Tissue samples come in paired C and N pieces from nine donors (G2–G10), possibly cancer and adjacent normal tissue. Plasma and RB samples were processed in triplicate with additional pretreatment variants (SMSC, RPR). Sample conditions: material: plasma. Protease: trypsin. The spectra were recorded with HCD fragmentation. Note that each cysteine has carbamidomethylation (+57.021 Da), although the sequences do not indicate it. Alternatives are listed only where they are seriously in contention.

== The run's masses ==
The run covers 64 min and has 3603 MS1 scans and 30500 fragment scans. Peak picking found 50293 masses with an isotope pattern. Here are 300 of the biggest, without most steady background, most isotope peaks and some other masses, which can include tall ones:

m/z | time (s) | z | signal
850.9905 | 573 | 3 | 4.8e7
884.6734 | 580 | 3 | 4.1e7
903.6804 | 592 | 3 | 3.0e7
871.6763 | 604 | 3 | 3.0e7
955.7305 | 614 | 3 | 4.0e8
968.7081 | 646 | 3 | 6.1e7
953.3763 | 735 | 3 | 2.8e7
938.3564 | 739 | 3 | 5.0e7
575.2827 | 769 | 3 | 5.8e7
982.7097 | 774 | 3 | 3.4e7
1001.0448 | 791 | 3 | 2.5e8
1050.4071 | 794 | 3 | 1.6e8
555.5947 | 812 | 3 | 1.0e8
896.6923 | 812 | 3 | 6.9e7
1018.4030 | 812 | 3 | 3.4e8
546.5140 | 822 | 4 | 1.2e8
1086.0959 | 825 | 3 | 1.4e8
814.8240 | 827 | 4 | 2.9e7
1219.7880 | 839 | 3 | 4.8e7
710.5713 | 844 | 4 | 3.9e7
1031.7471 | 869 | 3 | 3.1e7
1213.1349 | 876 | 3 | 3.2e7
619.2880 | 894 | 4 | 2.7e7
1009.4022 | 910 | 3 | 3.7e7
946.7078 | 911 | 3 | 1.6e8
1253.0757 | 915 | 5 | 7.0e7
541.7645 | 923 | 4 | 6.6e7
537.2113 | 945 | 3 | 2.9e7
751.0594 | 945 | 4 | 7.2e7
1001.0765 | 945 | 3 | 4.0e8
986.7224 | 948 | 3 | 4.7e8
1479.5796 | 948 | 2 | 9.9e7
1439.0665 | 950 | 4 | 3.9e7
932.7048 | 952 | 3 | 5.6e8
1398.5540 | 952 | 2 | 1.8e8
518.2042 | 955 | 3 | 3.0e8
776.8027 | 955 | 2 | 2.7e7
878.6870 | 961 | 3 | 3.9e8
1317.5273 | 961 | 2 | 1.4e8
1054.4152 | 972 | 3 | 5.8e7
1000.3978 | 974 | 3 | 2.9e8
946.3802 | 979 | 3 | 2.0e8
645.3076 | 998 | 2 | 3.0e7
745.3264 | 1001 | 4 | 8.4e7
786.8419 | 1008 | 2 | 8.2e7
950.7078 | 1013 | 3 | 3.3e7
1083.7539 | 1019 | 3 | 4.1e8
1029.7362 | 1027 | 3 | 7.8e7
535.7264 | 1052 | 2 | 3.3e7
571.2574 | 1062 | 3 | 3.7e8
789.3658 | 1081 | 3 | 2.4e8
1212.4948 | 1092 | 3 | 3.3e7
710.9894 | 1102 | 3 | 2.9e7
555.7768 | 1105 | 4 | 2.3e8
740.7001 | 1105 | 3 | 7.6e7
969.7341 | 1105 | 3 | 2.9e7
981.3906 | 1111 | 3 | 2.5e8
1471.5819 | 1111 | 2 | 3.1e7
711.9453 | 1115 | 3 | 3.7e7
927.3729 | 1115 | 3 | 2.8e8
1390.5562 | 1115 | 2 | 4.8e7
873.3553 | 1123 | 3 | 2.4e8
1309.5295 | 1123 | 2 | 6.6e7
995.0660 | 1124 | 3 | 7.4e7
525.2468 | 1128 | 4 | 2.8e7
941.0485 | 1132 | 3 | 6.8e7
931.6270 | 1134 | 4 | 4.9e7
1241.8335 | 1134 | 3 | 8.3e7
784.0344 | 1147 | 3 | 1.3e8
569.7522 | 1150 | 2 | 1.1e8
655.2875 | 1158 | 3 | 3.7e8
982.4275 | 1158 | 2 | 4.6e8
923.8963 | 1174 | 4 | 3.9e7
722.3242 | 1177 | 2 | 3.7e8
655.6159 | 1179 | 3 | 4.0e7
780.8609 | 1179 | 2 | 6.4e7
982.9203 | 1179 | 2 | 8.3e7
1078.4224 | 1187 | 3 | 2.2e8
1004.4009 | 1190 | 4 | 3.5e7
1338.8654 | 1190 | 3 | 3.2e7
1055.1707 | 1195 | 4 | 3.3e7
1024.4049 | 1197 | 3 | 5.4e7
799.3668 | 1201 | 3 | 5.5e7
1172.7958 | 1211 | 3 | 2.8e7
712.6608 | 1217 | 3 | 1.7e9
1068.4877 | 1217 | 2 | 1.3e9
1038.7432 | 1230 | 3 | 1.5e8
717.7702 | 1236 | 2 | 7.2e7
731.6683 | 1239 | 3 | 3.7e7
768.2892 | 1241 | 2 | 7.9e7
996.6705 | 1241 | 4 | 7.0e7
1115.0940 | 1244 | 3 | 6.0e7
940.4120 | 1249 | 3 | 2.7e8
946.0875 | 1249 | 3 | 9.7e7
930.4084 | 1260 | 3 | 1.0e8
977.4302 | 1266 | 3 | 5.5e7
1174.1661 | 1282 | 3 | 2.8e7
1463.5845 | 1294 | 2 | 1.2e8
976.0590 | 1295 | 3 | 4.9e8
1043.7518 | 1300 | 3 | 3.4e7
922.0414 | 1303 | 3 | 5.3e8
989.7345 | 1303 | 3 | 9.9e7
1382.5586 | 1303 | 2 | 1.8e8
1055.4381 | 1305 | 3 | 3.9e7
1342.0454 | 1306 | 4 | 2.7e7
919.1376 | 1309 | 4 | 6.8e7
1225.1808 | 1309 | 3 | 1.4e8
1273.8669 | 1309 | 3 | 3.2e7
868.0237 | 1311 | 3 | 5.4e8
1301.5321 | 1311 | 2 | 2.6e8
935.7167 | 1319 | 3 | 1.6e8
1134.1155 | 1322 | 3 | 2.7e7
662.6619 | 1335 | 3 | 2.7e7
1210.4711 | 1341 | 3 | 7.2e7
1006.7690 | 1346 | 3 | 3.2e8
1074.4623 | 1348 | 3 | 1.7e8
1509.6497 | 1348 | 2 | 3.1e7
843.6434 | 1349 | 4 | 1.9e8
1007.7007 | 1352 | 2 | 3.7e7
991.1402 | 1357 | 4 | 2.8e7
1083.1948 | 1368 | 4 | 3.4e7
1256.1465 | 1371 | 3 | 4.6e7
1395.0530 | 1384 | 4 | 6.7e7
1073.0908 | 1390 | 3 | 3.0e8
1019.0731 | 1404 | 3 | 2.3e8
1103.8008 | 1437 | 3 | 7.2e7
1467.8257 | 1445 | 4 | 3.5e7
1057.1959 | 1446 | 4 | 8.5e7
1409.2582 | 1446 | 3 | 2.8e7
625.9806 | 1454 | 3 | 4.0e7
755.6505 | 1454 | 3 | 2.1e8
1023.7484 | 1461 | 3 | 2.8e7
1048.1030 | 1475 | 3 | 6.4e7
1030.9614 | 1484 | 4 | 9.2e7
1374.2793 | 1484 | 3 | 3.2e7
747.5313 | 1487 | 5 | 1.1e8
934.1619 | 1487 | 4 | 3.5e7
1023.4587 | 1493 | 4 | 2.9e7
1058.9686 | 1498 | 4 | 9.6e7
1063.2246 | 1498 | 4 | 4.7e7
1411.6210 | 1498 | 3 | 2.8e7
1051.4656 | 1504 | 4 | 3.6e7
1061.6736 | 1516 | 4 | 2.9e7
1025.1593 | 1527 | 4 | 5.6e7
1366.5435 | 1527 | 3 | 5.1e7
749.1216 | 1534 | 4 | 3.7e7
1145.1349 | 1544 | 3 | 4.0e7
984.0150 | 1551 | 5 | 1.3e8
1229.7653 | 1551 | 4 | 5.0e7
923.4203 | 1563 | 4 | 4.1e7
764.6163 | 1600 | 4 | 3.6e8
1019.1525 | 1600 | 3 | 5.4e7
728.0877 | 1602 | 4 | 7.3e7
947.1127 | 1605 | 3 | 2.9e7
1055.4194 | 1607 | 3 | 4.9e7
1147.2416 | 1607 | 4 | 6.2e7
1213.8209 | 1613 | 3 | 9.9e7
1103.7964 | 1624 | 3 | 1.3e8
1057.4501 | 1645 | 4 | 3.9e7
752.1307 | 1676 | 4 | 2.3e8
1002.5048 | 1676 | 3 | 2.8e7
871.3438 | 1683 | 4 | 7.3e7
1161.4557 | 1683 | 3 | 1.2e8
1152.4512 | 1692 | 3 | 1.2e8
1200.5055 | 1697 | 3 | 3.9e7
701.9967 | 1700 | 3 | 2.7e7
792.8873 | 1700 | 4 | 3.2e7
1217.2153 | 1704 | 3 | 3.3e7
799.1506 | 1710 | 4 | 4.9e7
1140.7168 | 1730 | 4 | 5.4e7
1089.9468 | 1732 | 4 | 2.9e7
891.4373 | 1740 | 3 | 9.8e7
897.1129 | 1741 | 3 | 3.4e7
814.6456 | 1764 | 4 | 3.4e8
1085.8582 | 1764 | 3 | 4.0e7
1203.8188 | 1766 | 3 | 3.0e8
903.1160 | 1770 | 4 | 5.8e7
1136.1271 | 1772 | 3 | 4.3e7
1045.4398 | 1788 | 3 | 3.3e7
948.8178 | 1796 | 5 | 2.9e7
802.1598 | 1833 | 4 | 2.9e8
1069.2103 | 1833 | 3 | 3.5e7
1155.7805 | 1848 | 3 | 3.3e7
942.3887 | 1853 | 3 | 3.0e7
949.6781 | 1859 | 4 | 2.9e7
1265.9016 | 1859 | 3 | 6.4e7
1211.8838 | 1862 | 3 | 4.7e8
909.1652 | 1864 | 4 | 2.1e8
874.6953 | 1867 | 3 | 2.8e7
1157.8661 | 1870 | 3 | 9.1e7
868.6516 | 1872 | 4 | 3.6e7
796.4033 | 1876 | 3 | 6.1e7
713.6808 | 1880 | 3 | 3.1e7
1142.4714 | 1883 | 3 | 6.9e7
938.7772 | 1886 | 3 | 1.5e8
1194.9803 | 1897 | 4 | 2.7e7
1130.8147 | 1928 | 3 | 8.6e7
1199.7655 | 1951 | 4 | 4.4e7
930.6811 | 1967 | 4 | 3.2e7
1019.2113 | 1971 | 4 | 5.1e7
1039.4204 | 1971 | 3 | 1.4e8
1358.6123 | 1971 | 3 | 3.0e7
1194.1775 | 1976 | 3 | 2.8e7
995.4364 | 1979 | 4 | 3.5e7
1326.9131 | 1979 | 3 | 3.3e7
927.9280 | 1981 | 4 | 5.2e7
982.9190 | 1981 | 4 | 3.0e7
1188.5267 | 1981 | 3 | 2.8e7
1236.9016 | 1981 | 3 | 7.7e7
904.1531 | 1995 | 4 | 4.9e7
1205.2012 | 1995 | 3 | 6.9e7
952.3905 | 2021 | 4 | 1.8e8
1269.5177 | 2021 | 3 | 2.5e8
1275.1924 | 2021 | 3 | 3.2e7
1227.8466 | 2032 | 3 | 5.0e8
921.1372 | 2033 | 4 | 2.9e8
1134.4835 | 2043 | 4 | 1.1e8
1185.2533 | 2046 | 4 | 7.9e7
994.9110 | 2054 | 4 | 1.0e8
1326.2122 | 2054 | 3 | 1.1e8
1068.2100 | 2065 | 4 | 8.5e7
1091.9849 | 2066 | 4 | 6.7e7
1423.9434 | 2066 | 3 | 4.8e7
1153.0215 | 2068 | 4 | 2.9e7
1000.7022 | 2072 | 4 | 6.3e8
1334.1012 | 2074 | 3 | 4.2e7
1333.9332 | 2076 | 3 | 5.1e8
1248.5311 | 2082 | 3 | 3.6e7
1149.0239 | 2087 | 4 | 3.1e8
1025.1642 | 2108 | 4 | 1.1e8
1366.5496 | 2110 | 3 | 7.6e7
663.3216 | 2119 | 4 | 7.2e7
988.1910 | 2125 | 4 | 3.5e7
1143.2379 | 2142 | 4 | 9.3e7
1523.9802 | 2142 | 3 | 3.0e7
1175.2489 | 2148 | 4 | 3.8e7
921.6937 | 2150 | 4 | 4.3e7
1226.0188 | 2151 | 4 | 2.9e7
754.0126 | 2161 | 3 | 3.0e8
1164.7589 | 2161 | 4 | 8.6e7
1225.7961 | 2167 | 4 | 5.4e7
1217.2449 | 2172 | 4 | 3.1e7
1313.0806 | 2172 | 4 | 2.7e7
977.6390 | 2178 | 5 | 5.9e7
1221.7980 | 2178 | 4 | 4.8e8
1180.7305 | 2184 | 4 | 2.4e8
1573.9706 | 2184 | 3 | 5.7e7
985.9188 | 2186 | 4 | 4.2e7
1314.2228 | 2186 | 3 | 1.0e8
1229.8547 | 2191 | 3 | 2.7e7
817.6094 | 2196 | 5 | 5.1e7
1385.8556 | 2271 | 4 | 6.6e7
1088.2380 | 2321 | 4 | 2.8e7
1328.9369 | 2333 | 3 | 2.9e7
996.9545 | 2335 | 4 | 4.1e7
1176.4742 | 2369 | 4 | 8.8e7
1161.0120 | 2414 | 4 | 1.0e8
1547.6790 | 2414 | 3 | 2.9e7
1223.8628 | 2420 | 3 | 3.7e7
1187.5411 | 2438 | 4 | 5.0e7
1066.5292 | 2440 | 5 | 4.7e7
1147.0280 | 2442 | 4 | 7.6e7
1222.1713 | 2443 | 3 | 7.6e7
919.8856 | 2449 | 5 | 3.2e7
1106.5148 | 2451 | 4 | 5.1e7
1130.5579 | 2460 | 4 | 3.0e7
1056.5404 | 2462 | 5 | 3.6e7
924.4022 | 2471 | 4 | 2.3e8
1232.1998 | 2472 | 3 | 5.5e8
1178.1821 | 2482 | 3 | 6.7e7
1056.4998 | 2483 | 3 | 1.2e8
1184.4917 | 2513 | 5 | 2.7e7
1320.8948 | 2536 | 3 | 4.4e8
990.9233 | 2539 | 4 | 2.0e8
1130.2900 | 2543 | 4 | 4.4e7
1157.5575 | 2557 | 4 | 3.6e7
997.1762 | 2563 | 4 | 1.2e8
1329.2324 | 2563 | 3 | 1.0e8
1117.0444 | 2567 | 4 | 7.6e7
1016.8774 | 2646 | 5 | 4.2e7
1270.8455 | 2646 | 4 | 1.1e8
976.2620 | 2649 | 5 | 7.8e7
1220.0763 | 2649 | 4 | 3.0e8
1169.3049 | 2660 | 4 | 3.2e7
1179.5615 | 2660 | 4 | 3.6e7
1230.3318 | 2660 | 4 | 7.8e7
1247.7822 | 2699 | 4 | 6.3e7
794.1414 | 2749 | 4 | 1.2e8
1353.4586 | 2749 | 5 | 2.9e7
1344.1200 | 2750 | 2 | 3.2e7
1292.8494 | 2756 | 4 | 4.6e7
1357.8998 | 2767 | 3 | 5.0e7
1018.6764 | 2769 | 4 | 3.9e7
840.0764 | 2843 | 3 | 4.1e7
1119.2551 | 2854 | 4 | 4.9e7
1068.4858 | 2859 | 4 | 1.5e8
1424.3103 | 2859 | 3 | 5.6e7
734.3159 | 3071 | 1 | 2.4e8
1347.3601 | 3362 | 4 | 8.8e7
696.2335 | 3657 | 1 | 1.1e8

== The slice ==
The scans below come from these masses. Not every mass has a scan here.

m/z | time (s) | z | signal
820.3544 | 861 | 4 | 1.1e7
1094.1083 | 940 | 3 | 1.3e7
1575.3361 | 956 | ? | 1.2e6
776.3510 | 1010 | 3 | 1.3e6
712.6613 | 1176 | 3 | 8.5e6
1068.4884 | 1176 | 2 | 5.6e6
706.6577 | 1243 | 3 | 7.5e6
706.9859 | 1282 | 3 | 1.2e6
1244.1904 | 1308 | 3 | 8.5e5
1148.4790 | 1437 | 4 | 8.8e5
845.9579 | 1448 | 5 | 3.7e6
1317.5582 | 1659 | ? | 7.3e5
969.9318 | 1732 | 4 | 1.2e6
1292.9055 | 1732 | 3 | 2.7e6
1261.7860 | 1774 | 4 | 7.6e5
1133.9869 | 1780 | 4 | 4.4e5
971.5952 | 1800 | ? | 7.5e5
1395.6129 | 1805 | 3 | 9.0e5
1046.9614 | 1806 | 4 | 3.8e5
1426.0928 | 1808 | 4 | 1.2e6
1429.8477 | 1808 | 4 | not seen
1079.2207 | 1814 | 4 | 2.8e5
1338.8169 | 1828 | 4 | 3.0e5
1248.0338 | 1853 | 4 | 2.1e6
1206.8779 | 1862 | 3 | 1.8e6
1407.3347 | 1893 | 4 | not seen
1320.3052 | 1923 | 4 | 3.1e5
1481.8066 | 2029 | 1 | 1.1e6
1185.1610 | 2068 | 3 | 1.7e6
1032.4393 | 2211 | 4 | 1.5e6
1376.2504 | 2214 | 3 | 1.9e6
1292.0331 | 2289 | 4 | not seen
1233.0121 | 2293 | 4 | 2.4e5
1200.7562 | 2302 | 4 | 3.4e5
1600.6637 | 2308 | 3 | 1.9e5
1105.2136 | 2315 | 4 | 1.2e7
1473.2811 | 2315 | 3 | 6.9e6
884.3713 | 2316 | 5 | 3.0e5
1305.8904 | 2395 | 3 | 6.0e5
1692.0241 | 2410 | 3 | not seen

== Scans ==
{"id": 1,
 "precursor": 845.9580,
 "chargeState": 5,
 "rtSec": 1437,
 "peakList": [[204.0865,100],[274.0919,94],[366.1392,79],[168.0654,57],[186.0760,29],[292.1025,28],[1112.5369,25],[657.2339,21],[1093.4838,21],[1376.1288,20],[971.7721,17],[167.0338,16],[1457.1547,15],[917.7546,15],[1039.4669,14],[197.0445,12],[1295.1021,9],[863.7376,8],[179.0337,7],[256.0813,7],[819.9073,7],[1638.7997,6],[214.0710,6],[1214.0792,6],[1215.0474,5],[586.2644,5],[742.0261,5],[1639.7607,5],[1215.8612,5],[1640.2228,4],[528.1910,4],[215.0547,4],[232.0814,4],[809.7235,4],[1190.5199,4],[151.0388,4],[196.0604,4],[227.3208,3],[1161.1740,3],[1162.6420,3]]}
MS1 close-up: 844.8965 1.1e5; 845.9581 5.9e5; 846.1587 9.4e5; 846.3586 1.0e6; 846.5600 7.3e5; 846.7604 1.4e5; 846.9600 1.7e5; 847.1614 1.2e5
Top candidate: unidentified

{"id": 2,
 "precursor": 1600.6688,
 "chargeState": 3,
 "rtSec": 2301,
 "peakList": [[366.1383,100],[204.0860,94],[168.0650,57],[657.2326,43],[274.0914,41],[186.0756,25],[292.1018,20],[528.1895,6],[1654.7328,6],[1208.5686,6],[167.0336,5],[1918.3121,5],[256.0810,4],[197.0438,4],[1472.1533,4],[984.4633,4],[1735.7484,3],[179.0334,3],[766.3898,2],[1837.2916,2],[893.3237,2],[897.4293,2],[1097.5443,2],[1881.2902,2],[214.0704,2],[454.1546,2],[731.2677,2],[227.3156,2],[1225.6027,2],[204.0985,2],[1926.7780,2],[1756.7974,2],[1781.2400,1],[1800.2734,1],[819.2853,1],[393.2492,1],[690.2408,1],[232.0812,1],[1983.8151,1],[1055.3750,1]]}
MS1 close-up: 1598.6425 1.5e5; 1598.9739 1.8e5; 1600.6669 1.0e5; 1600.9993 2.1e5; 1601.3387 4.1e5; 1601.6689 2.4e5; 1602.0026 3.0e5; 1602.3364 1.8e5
Top candidate: unknown

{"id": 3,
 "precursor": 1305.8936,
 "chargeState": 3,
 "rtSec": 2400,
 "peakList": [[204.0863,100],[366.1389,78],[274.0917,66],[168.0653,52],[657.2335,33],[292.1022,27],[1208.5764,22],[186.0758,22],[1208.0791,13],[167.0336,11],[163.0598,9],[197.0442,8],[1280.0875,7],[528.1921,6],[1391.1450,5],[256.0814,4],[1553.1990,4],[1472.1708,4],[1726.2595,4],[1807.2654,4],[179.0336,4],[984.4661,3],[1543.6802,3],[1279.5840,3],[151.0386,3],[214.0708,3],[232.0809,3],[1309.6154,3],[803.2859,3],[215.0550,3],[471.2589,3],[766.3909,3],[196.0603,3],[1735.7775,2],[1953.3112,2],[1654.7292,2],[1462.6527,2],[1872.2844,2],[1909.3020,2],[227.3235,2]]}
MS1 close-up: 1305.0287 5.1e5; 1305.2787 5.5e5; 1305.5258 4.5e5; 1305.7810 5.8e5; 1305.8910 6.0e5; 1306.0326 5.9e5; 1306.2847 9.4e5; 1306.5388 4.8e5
Top candidate: no peptide assigned

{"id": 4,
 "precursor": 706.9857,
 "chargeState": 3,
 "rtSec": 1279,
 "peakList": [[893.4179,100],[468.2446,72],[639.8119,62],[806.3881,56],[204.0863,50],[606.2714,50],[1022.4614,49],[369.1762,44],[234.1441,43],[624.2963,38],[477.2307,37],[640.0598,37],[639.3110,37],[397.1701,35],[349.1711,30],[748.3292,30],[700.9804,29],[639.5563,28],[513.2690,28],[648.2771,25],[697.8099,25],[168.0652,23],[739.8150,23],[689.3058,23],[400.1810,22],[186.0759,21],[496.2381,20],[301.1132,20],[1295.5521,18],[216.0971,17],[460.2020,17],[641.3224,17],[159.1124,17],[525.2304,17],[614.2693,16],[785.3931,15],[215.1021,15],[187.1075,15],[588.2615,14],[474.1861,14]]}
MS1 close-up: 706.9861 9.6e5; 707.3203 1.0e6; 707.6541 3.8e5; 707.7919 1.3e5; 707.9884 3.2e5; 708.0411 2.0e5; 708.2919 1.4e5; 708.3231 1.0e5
Top candidate: VDNALQSGN[Ammonia-loss]SQESVTEQDSK [35%]; VDNALQSGNSQ[Ammonia-loss]ESVTEQDSK [30%]; VDNALQ[Ammonia-loss]SGNSQESVTEQDSK [5%]
Fragment annotation (top candidate):
* 234.1441 = y2 +SK
* 349.1711 = y3 +D
* 477.2307 = y4 +Q
* 606.2714 = y5 +E
* 806.3881 = y7 +VT
* 893.4179 = y8 +S
* 1022.4614 = y9 +E
* 739.8150 = y14++
* 215.1021 = b2 +VD
* 400.1810 = b4 +NA
* 513.2690 = b5 +L
* 641.3224 = b6 +Q
* 460.2020 = y4-NH3
* 588.2615 = y5-H2O
* 689.3058 = y6-H2O
* 496.2381 = b5-NH3
* 624.2963 = b6-NH3
* 1295.5521 = b13-H2O
* 187.1075 = a2
* 700.9804 = prec-H2O+++
* 216.0971 = internal-QS
* 301.1132 = internal-DNA

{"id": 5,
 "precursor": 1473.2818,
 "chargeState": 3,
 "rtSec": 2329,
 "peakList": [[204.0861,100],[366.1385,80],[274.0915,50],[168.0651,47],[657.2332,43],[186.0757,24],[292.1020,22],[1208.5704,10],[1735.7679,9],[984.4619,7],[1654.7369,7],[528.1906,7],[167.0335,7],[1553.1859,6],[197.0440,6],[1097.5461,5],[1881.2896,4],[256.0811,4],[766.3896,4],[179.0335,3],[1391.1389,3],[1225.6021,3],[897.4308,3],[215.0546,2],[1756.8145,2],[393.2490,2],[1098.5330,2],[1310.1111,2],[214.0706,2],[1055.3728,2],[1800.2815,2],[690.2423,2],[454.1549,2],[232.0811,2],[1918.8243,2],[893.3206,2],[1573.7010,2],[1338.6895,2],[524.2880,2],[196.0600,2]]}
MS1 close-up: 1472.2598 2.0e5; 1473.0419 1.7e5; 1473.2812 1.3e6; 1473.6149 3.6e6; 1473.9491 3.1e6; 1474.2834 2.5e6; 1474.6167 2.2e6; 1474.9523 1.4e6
Top candidate: TLN[Glycan:HexNAc4Hex5NeuAc2]QSSDELQLSMGNAMFVK [90%]
Fragment annotation:
* 393.2490 = y3 +FVK
* 524.2880 = y4 +M
* 766.3896 = y7 +GNA
* 897.4308 = y8 +M
* 984.4619 = y9 +S
* 1097.5461 = y10 +L
* 1225.6021 = y11 +Q
* 1338.6895 = y12 +L
* 1756.8145 = y16
* 1208.5704 = y11-NH3
* 168.0651 = HexNAc-2H2O
* 186.0757 = HexNAc-H2O
* 204.0861 = HexNAc
* 274.0915 = NeuAc-H2O
* 292.1020 = NeuAc
* 366.1385 = HexHexNAc
* 528.1906 = Hex2HexNAc
* 657.2332 = HexHexNAcNeuAc
* 1310.1111 = Y2++
* 1391.1389 = Y3++
* 1553.1859 = Y5++

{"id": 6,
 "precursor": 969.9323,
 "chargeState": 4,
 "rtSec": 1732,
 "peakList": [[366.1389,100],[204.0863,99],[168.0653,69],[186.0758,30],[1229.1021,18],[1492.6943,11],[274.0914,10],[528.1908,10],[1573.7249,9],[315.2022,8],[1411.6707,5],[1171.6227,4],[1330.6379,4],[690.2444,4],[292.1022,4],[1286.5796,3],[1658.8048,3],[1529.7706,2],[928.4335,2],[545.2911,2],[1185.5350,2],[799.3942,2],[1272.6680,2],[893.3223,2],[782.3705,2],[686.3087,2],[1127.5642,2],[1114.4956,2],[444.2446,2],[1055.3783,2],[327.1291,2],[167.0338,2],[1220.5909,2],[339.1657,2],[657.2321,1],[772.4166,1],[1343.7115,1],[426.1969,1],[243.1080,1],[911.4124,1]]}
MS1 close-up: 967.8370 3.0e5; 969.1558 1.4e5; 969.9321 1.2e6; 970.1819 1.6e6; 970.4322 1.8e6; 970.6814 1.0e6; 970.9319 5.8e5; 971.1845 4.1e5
Top candidate: ADGTVNQIEGEATPVNLTEPAK, glycosylated (about 1623 Da of glycan, composition uncertain) [90%]
Fragment annotation:
* 315.2022 = y3 +PAK
* 444.2446 = y4 +E
* 545.2911 = y5 +T
* 772.4166 = y7 +NL
* 686.3087 = b7
* 799.3942 = b8 +I
* 928.4335 = b9 +E
* 1114.4956 = b11 +GE
* 1185.5350 = b12 +A
* 1286.5796 = b13 +T
* 327.1291 = b4-H2O
* 426.1969 = b5-H2O
* 782.3705 = b8-NH3
* 911.4124 = b9-NH3
* 168.0653 = HexNAc-2H2O
* 186.0758 = HexNAc-H2O
* 204.0863 = HexNAc
* 366.1389 = HexHexNAc
* 528.1908 = Hex2HexNAc
* 1127.5642 = Y0++
* 1229.1021 = Y1++
* 1330.6379 = Y2++
* 1411.6707 = Y3++
* 1492.6943 = Y4++
* 1573.7249 = Y5++
* 243.1080 = internal-NQ

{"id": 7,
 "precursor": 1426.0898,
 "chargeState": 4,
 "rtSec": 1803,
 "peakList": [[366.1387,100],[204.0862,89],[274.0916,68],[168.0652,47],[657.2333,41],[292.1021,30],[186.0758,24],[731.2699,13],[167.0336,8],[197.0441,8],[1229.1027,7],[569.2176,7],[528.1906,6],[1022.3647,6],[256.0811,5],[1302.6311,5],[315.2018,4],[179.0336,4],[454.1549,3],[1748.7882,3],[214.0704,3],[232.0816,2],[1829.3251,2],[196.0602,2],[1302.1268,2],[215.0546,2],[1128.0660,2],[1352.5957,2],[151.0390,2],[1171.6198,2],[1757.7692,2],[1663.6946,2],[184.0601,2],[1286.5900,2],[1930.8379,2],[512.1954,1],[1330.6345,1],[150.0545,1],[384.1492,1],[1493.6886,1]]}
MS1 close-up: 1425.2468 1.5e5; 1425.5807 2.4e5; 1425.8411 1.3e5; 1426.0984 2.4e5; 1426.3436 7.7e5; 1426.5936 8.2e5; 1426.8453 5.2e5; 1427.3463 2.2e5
Top candidate: no peptide assigned

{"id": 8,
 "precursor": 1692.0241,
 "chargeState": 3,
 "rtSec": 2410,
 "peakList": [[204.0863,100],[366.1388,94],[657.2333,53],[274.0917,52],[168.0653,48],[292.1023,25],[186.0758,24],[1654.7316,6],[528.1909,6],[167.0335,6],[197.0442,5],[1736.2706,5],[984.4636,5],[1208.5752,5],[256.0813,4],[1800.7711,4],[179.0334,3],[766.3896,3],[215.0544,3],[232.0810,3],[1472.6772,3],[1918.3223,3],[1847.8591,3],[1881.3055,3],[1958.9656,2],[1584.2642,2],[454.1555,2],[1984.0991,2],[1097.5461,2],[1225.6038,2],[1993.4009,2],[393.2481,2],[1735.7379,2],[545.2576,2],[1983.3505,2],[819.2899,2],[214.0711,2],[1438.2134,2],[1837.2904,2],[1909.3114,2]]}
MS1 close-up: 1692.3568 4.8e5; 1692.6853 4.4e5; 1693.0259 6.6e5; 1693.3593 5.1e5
Top candidate: not identified

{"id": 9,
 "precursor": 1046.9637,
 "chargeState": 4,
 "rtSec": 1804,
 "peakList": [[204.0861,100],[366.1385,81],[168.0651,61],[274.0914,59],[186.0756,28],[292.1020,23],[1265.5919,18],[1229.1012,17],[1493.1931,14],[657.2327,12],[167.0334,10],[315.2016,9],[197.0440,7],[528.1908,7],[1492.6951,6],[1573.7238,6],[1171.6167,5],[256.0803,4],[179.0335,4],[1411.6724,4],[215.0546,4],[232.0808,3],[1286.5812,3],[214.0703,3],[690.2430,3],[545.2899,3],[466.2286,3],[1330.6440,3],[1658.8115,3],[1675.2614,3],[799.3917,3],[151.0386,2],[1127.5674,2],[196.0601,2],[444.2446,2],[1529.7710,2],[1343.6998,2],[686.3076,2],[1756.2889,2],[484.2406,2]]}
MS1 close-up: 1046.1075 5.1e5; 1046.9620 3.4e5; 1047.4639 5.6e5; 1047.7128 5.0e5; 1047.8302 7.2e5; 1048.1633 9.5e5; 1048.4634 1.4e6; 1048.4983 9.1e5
Top candidate: ADGTVNQIEGEATPVNLTEPAK with an N-glycan of about 1931 Da, composition not settled [90%]
Fragment annotation:
* 315.2016 = y3 +PAK
* 444.2446 = y4 +E
* 545.2899 = y5 +T
* 686.3076 = b7
* 799.3917 = b8 +I
* 1286.5812 = b13
* 168.0651 = HexNAc-2H2O
* 186.0756 = HexNAc-H2O
* 204.0861 = HexNAc
* 366.1385 = HexHexNAc
* 528.1908 = Hex2HexNAc
* 1127.5674 = Y0++
* 1229.1012 = Y1++
* 1330.6440 = Y2++
* 1411.6724 = Y3++
* 1492.6951 = Y4++
* 1573.7238 = Y5++
* 1493.1931 = Y4++ 13C

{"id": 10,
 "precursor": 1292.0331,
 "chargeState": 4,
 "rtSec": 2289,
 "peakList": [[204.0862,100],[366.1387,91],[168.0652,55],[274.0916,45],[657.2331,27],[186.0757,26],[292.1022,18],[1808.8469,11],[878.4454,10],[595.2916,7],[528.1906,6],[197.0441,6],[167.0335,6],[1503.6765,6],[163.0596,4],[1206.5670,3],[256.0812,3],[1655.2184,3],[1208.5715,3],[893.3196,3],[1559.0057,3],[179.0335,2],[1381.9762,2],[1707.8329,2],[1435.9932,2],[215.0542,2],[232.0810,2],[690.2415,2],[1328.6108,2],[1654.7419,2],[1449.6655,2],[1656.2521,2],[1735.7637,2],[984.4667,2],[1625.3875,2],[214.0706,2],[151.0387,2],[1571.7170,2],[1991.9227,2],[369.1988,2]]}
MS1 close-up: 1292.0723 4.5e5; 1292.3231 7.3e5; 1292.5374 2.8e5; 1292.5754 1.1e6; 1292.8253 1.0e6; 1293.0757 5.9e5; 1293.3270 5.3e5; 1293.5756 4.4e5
Top candidate: none found

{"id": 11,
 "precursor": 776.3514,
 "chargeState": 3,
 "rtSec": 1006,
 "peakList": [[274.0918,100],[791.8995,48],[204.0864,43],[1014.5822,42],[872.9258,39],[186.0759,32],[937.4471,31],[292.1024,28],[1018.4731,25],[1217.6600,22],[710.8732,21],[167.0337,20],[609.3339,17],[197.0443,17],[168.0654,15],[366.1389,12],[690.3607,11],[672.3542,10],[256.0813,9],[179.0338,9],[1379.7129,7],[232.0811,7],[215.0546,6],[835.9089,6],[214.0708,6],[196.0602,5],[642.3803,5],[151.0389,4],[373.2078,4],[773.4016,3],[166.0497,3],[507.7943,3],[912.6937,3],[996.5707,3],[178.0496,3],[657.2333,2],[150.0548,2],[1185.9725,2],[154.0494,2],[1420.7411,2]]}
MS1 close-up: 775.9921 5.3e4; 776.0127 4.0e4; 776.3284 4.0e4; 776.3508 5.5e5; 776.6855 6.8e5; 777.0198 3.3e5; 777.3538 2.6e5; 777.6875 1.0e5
Top candidate: no peptide assigned

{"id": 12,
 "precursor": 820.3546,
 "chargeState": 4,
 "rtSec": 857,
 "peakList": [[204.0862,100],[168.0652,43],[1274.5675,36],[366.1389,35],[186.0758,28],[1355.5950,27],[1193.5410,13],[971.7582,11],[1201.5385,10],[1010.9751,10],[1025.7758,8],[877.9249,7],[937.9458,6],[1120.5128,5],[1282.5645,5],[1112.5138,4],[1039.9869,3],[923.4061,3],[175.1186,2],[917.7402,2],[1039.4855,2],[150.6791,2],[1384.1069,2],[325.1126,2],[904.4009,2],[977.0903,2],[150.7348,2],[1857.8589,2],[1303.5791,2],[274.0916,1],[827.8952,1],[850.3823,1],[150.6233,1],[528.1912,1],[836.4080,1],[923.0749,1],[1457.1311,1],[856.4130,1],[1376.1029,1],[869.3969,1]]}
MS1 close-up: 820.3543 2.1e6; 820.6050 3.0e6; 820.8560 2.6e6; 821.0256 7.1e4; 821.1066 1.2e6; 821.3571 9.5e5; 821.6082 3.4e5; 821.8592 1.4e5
Top candidate: no peptide assigned

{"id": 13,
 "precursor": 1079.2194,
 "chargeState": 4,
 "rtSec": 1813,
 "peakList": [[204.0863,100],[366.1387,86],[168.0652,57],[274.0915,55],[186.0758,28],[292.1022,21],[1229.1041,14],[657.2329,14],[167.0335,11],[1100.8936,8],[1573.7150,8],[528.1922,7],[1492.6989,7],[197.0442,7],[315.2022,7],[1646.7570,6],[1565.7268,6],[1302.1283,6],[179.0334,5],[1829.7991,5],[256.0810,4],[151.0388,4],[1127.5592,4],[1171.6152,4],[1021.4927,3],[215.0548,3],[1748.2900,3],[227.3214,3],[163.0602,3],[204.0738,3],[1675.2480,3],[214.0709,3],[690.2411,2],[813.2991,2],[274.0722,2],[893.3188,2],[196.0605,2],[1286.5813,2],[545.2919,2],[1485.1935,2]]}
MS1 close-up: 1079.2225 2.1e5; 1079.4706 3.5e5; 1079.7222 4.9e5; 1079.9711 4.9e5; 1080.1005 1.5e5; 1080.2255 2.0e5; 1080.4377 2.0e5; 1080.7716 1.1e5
Top candidate: no confident match

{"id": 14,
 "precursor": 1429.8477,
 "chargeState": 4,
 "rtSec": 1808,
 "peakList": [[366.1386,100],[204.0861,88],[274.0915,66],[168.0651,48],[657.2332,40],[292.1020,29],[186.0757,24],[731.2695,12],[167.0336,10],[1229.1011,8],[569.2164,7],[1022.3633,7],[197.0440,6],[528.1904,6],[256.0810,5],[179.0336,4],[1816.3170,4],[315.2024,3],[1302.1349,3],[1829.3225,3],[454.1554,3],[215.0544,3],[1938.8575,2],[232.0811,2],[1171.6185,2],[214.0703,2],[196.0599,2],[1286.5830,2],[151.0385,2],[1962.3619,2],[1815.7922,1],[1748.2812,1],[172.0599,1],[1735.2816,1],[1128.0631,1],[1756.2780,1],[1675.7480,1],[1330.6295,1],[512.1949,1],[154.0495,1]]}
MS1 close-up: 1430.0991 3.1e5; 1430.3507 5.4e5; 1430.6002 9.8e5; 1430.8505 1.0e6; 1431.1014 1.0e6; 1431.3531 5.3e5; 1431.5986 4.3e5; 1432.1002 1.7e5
Top candidate: unassigned

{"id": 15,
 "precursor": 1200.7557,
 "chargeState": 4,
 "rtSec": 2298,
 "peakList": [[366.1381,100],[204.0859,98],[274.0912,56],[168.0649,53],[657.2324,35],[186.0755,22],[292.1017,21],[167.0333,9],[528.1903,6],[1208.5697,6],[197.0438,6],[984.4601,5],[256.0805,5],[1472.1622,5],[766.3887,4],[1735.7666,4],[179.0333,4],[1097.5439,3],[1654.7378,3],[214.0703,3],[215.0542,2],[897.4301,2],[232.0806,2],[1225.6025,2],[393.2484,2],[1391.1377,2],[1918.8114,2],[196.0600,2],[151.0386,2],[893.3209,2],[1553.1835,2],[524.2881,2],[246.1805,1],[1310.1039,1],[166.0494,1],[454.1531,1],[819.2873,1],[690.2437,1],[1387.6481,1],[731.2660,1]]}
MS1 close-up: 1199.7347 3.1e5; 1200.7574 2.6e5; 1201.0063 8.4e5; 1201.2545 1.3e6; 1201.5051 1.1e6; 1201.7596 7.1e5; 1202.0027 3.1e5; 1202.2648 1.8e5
Top candidate: TLNQSSDELQLSMGNAMFVK plus an N-glycan near 2587 Da; its composition is open [90%]
Fragment annotation:
* 246.1805 = y2 +VK
* 393.2484 = y3 +F
* 524.2881 = y4 +M
* 766.3887 = y7 +GNA
* 897.4301 = y8 +M
* 984.4601 = y9 +S
* 1097.5439 = y10 +L
* 1225.6025 = y11 +Q
* 1208.5697 = y11-NH3
* 168.0649 = HexNAc-2H2O
* 186.0755 = HexNAc-H2O
* 204.0859 = HexNAc
* 274.0912 = NeuAc-H2O
* 292.1017 = NeuAc
* 366.1381 = HexHexNAc
* 528.1903 = Hex2HexNAc
* 657.2324 = HexHexNAcNeuAc
* 1310.1039 = Y2++
* 1391.1377 = Y3++
* 1472.1622 = Y4++
* 1553.1835 = Y5++

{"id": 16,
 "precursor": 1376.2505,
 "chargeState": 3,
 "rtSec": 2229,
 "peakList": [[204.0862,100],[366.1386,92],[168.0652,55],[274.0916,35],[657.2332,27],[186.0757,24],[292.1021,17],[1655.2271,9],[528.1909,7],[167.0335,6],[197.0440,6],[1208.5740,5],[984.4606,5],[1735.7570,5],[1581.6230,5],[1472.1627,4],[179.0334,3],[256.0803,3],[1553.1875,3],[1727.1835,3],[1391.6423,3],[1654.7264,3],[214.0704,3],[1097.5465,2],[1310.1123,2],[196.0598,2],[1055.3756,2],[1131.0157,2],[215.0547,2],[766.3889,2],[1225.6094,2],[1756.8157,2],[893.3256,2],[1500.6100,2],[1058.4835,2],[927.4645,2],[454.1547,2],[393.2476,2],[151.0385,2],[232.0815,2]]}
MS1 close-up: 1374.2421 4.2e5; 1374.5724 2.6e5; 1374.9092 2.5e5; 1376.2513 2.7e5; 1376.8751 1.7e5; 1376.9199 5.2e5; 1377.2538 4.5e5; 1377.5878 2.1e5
Top candidate: TLN[Glycan:HexNAc4Hex5NeuAc1]QSSDELQLSMGNAMFVK [90%]
Fragment annotation:
* 393.2476 = y3 +FVK
* 766.3889 = y7
* 984.4606 = y9 +SM
* 1097.5465 = y10 +L
* 1225.6094 = y11 +Q
* 1756.8157 = y16
* 1208.5740 = y11-NH3
* 168.0652 = HexNAc-2H2O
* 186.0757 = HexNAc-H2O
* 204.0862 = HexNAc
* 274.0916 = NeuAc-H2O
* 292.1021 = NeuAc
* 366.1386 = HexHexNAc
* 528.1909 = Hex2HexNAc
* 657.2332 = HexHexNAcNeuAc
* 1310.1123 = Y2++
* 1472.1627 = Y4++
* 1553.1875 = Y5++

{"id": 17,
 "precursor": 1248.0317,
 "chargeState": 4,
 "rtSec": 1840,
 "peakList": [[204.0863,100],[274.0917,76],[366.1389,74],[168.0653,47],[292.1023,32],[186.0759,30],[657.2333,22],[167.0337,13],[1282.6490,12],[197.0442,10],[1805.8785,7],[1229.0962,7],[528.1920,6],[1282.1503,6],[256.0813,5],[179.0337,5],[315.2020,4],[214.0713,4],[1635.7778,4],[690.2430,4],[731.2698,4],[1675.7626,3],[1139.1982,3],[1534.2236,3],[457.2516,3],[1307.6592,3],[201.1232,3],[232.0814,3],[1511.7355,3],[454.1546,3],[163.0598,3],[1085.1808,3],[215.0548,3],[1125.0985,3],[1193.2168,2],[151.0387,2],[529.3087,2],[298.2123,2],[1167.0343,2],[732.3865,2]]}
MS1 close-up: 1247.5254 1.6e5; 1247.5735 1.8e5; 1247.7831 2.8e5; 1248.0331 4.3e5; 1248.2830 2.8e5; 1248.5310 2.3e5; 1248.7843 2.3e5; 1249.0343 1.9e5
Top candidate: not identified

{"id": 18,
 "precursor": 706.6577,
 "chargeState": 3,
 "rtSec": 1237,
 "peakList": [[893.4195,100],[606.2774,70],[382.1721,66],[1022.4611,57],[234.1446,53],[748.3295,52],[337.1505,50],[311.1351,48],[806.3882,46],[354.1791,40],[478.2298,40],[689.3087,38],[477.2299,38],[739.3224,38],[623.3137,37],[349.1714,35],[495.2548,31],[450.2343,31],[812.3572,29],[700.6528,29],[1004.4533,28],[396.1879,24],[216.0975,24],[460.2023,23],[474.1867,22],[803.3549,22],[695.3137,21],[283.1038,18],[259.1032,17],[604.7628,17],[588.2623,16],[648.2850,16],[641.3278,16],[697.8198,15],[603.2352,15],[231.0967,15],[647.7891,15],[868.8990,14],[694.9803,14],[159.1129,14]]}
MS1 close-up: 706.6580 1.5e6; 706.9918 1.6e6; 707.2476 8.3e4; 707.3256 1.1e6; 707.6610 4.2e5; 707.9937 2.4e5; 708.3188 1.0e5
Top candidate: no reliable match

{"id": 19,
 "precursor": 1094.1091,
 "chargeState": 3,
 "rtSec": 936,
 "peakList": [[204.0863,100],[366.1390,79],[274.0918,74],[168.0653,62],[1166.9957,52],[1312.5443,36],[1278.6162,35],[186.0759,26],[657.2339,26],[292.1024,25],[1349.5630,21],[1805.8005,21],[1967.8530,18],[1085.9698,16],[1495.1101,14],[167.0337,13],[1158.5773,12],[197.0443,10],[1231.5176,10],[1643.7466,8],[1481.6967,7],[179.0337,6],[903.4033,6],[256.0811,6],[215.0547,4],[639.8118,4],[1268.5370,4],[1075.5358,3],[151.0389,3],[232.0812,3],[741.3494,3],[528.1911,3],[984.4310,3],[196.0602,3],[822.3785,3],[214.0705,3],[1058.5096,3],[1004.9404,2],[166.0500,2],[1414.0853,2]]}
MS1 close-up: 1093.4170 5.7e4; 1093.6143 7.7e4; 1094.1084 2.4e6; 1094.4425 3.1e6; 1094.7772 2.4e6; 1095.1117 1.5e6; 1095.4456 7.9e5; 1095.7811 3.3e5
Top candidate: no confident match

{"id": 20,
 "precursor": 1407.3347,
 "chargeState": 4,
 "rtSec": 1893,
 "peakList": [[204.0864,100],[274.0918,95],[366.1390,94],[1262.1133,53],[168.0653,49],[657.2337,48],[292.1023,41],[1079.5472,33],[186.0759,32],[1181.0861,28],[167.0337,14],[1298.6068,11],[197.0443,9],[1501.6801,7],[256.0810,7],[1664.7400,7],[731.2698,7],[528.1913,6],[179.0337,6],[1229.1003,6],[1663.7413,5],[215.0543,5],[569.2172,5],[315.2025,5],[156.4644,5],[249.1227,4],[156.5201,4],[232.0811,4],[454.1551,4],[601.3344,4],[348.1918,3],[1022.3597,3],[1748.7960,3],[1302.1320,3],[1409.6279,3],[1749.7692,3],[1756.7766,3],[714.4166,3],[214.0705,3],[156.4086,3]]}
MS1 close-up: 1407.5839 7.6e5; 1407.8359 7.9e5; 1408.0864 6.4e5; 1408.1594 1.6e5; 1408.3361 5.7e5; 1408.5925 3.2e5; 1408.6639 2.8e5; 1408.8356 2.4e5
Top candidate: not identified

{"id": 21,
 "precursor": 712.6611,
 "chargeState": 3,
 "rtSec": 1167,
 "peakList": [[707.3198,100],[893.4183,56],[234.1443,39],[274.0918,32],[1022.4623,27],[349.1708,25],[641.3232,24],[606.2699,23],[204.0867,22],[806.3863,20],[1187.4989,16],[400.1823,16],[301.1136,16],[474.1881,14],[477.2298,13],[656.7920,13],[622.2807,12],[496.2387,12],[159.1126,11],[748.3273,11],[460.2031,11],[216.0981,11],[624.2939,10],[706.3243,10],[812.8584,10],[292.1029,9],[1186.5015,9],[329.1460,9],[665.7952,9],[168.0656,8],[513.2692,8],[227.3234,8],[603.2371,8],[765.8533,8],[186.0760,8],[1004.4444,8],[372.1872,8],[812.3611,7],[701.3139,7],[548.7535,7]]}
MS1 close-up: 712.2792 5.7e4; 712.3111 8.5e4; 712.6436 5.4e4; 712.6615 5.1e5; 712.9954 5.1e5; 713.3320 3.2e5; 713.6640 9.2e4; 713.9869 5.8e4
Top candidate: VDNALQSGNSQESVTEQDSK [99%]
Fragment annotation:
* 234.1443 = y2 +SK
* 349.1708 = y3 +D
* 477.2298 = y4 +Q
* 606.2699 = y5 +E
* 707.3198 = y6 +T
* 806.3863 = y7 +V
* 893.4183 = y8 +S
* 1022.4623 = y9 +E
* 748.3273 = y14++
* 812.3611 = y15++ +Q
* 329.1460 = b3 +VDN
* 400.1823 = b4 +A
* 513.2692 = b5 +L
* 641.3232 = b6 +Q
* 460.2031 = y4-NH3
* 1004.4444 = y9-H2O
* 496.2387 = b5-NH3
* 624.2939 = b6-NH3
* 372.1872 = a4
* 216.0981 = internal-QS
* 301.1136 = internal-DNA
* 812.8584 = y15++ 13C

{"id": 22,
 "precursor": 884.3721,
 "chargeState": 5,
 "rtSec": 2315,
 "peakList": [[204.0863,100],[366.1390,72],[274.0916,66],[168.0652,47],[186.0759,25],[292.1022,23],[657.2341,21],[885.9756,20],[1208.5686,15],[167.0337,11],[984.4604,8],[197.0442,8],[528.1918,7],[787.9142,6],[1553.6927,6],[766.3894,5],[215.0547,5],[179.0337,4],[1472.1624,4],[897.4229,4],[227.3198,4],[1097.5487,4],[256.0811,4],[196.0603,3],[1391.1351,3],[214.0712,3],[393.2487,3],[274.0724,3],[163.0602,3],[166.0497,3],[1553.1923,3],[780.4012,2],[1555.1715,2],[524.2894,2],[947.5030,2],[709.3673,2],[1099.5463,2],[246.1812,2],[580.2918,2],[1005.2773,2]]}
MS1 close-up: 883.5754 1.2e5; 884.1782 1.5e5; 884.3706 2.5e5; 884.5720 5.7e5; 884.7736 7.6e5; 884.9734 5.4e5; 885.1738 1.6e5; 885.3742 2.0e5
Top candidate: TLN[Glycan:HexNAc4Hex5NeuAc2]QSSDELQLSMGNAMFVK [90%]
Fragment annotation:
* 246.1812 = y2 +VK
* 393.2487 = y3 +F
* 524.2894 = y4 +M
* 709.3673 = y6 +NA
* 766.3894 = y7 +G
* 897.4229 = y8 +M
* 984.4604 = y9 +S
* 1097.5487 = y10 +L
* 1208.5686 = y11-NH3
* 168.0652 = HexNAc-2H2O
* 186.0759 = HexNAc-H2O
* 204.0863 = HexNAc
* 274.0916 = NeuAc-H2O
* 292.1022 = NeuAc
* 366.1390 = HexHexNAc
* 528.1918 = Hex2HexNAc
* 657.2341 = HexHexNAcNeuAc
* 1391.1351 = Y3++
* 1472.1624 = Y4++
* 1553.1923 = Y5++
* 1553.6927 = Y5++ 13C

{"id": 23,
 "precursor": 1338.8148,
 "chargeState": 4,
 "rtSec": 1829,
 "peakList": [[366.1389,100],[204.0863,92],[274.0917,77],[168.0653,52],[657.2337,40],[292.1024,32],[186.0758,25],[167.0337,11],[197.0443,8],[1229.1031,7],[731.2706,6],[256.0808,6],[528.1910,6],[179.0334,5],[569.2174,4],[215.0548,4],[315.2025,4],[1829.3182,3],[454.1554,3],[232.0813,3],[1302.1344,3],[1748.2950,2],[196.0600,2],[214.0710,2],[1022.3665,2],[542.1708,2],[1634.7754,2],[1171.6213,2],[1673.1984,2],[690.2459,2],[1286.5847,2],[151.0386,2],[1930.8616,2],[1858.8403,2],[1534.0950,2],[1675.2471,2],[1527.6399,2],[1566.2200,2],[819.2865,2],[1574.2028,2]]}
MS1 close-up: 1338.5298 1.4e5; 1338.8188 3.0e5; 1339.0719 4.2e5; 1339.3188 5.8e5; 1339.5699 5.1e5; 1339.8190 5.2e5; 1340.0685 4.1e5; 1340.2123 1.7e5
Top candidate: none found

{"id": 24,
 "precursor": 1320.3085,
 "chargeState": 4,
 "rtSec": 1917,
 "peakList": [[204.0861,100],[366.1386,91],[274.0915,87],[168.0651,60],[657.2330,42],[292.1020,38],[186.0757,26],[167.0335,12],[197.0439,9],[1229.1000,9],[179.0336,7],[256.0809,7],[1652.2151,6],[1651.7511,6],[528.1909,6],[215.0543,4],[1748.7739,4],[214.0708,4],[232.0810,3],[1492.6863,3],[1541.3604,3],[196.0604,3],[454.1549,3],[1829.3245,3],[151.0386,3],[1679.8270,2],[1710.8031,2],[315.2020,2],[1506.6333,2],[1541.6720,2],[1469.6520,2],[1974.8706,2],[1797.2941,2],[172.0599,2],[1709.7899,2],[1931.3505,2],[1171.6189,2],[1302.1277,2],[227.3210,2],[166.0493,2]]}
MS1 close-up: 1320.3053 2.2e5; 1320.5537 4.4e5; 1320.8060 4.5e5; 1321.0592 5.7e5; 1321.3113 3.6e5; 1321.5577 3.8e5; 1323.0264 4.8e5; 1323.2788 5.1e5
Top candidate: unidentified

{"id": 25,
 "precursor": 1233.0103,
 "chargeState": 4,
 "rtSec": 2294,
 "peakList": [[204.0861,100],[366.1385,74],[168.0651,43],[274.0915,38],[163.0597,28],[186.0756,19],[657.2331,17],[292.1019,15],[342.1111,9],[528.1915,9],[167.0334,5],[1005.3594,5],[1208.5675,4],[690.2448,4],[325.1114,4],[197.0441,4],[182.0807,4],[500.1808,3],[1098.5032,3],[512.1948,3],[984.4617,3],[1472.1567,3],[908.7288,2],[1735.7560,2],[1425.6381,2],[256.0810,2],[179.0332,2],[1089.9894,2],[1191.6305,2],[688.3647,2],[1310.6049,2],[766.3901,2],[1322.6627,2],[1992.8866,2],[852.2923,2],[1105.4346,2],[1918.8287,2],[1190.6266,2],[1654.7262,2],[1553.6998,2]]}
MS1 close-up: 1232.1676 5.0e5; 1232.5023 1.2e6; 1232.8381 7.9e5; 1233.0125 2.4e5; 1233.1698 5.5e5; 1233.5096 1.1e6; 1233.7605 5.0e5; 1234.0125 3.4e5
Top candidate: not identified

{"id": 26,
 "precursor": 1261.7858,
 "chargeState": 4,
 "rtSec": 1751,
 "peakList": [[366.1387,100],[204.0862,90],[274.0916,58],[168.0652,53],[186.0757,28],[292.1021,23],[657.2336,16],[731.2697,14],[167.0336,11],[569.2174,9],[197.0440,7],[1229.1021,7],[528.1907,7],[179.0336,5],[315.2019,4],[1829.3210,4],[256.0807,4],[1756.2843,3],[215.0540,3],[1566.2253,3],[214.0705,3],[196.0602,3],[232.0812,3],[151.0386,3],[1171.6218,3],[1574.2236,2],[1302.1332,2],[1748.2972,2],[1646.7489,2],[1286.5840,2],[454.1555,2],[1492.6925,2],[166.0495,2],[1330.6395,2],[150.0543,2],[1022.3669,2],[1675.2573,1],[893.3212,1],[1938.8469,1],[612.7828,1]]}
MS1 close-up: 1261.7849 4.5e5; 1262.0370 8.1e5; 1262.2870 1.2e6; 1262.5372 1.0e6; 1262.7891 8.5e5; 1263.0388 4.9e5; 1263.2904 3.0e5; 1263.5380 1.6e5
Top candidate: none found

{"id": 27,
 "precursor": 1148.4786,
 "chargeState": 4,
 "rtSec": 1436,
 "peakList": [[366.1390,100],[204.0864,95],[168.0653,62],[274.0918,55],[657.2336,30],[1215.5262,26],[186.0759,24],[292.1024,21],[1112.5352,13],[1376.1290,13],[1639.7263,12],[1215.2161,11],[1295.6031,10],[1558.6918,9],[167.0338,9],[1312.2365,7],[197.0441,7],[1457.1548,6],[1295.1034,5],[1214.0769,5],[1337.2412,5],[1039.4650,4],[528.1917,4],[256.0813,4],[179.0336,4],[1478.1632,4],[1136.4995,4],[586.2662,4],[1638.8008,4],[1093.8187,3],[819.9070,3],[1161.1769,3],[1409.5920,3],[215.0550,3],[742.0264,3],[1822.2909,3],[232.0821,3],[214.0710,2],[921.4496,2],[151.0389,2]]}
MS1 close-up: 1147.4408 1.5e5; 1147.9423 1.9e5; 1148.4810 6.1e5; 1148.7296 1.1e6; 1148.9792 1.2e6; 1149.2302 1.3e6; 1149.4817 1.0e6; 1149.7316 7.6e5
Top candidate: no reliable match

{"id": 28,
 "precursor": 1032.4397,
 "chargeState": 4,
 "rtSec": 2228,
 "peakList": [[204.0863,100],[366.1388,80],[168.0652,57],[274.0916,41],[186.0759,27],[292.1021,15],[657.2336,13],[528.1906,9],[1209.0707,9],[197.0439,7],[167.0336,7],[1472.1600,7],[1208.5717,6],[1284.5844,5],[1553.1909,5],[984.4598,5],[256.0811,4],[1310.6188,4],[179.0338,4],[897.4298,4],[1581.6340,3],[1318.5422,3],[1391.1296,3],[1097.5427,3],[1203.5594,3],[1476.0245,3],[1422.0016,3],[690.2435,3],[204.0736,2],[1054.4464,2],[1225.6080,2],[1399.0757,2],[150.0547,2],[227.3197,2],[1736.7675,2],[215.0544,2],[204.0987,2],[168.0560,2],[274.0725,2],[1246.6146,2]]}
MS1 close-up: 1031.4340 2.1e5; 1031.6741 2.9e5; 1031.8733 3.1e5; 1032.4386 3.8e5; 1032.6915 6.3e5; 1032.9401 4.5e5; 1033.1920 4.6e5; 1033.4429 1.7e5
Top candidate: TLN[Glycan:HexNAc4Hex5NeuAc1]QSSDELQLSMGNAMFVK [90%]
Fragment annotation:
* 897.4298 = y8
* 984.4598 = y9 +S
* 1097.5427 = y10 +L
* 1225.6080 = y11 +Q
* 1208.5717 = y11-NH3
* 168.0652 = HexNAc-2H2O
* 186.0759 = HexNAc-H2O
* 204.0863 = HexNAc
* 274.0916 = NeuAc-H2O
* 292.1021 = NeuAc
* 366.1388 = HexHexNAc
* 528.1906 = Hex2HexNAc
* 657.2336 = HexHexNAcNeuAc
* 1391.1296 = Y3++
* 1472.1600 = Y4++
* 1553.1909 = Y5++

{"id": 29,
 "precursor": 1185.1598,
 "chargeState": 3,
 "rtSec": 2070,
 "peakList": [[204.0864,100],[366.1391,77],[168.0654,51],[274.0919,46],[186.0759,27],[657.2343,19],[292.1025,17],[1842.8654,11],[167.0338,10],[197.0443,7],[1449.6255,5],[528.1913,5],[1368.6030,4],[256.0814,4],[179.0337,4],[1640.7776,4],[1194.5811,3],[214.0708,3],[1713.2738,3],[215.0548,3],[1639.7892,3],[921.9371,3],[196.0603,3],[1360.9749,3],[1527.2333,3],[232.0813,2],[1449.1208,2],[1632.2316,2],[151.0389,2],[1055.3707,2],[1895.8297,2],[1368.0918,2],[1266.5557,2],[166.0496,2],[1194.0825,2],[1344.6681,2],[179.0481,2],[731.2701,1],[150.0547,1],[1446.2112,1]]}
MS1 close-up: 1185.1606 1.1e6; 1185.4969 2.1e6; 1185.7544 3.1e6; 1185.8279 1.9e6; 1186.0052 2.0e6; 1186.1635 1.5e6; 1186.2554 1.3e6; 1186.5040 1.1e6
Top candidate: not identified

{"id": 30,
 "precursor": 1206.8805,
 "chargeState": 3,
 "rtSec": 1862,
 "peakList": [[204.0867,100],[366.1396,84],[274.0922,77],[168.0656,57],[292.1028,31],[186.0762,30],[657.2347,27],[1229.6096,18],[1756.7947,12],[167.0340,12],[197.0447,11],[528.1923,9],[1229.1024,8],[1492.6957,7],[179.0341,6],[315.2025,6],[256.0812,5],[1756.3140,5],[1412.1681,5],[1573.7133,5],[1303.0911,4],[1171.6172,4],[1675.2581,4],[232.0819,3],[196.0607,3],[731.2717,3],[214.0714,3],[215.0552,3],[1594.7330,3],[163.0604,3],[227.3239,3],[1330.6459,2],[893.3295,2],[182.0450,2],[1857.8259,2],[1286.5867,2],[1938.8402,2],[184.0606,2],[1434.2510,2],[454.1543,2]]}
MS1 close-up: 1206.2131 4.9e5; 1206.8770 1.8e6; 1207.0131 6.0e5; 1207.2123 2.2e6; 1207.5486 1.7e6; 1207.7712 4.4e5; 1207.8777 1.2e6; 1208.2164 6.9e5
Top candidate: no peptide assigned

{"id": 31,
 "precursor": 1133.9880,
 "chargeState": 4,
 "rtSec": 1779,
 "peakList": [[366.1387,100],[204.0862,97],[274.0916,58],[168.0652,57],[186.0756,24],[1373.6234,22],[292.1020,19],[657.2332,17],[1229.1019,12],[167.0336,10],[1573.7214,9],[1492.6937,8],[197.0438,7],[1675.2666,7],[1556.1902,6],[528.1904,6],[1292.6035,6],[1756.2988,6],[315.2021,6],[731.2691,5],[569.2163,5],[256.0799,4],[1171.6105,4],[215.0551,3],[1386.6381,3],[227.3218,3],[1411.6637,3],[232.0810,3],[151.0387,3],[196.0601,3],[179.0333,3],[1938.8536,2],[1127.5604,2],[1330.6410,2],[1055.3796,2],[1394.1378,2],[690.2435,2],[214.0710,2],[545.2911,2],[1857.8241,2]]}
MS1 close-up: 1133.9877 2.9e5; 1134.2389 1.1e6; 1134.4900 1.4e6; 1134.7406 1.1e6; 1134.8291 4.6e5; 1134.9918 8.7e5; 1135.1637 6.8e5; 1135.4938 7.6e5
Top candidate: none found

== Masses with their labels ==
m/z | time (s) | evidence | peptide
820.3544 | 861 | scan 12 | unassigned
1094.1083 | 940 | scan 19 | unassigned
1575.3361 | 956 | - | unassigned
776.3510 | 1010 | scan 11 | unassigned
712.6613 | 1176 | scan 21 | VDNALQSGNSQESVTEQDSK
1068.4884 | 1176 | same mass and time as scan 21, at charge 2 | VDNALQSGNSQESVTEQDSK
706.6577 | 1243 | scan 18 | unassigned
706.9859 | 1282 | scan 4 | VDNALQSGN[Ammonia-loss]SQESVTEQDSK (only a guess)
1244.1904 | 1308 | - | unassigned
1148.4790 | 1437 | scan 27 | unassigned
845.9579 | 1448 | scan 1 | unassigned
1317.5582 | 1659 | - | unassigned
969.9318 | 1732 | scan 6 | ADGTVNQIEGEATPVNLTEPAK with an N-glycan of about 1623 Da, composition not settled
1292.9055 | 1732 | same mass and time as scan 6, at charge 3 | ADGTVNQIEGEATPVNLTEPAK with an N-glycan of about 1623 Da, composition not settled
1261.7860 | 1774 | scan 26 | unassigned
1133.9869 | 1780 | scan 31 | unassigned
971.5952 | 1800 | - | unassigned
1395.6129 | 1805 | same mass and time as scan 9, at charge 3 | ADGTVNQIEGEATPVNLTEPAK plus an N-glycan near 1931 Da; its composition is open
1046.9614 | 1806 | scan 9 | ADGTVNQIEGEATPVNLTEPAK with an N-glycan of about 1931 Da, composition not settled
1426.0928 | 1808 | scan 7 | unassigned
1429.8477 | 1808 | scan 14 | unassigned
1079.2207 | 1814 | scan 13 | unassigned
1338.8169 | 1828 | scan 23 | unassigned
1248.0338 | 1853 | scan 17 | unassigned
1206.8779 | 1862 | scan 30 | unassigned
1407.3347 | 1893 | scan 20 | unassigned
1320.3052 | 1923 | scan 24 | unassigned
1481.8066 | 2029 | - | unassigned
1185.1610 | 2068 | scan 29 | unassigned
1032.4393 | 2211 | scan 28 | TLN[Glycan:HexNAc4Hex5NeuAc1]QSSDELQLSMGNAMFVK
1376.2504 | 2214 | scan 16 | TLN[Glycan:HexNAc4Hex5NeuAc1]QSSDELQLSMGNAMFVK
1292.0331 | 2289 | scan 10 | unassigned
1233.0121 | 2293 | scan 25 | unassigned
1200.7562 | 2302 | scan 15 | TLNQSSDELQLSMGNAMFVK plus an N-glycan near 2587 Da; its composition is open
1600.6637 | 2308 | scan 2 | unassigned
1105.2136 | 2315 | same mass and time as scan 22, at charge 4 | TLN[Glycan:HexNAc4Hex5NeuAc2]QSSDELQLSMGNAMFVK
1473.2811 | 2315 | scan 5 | TLN[Glycan:HexNAc4Hex5NeuAc2]QSSDELQLSMGNAMFVK
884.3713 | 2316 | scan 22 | TLN[Glycan:HexNAc4Hex5NeuAc2]QSSDELQLSMGNAMFVK
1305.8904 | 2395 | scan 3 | unassigned
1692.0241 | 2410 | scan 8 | unassigned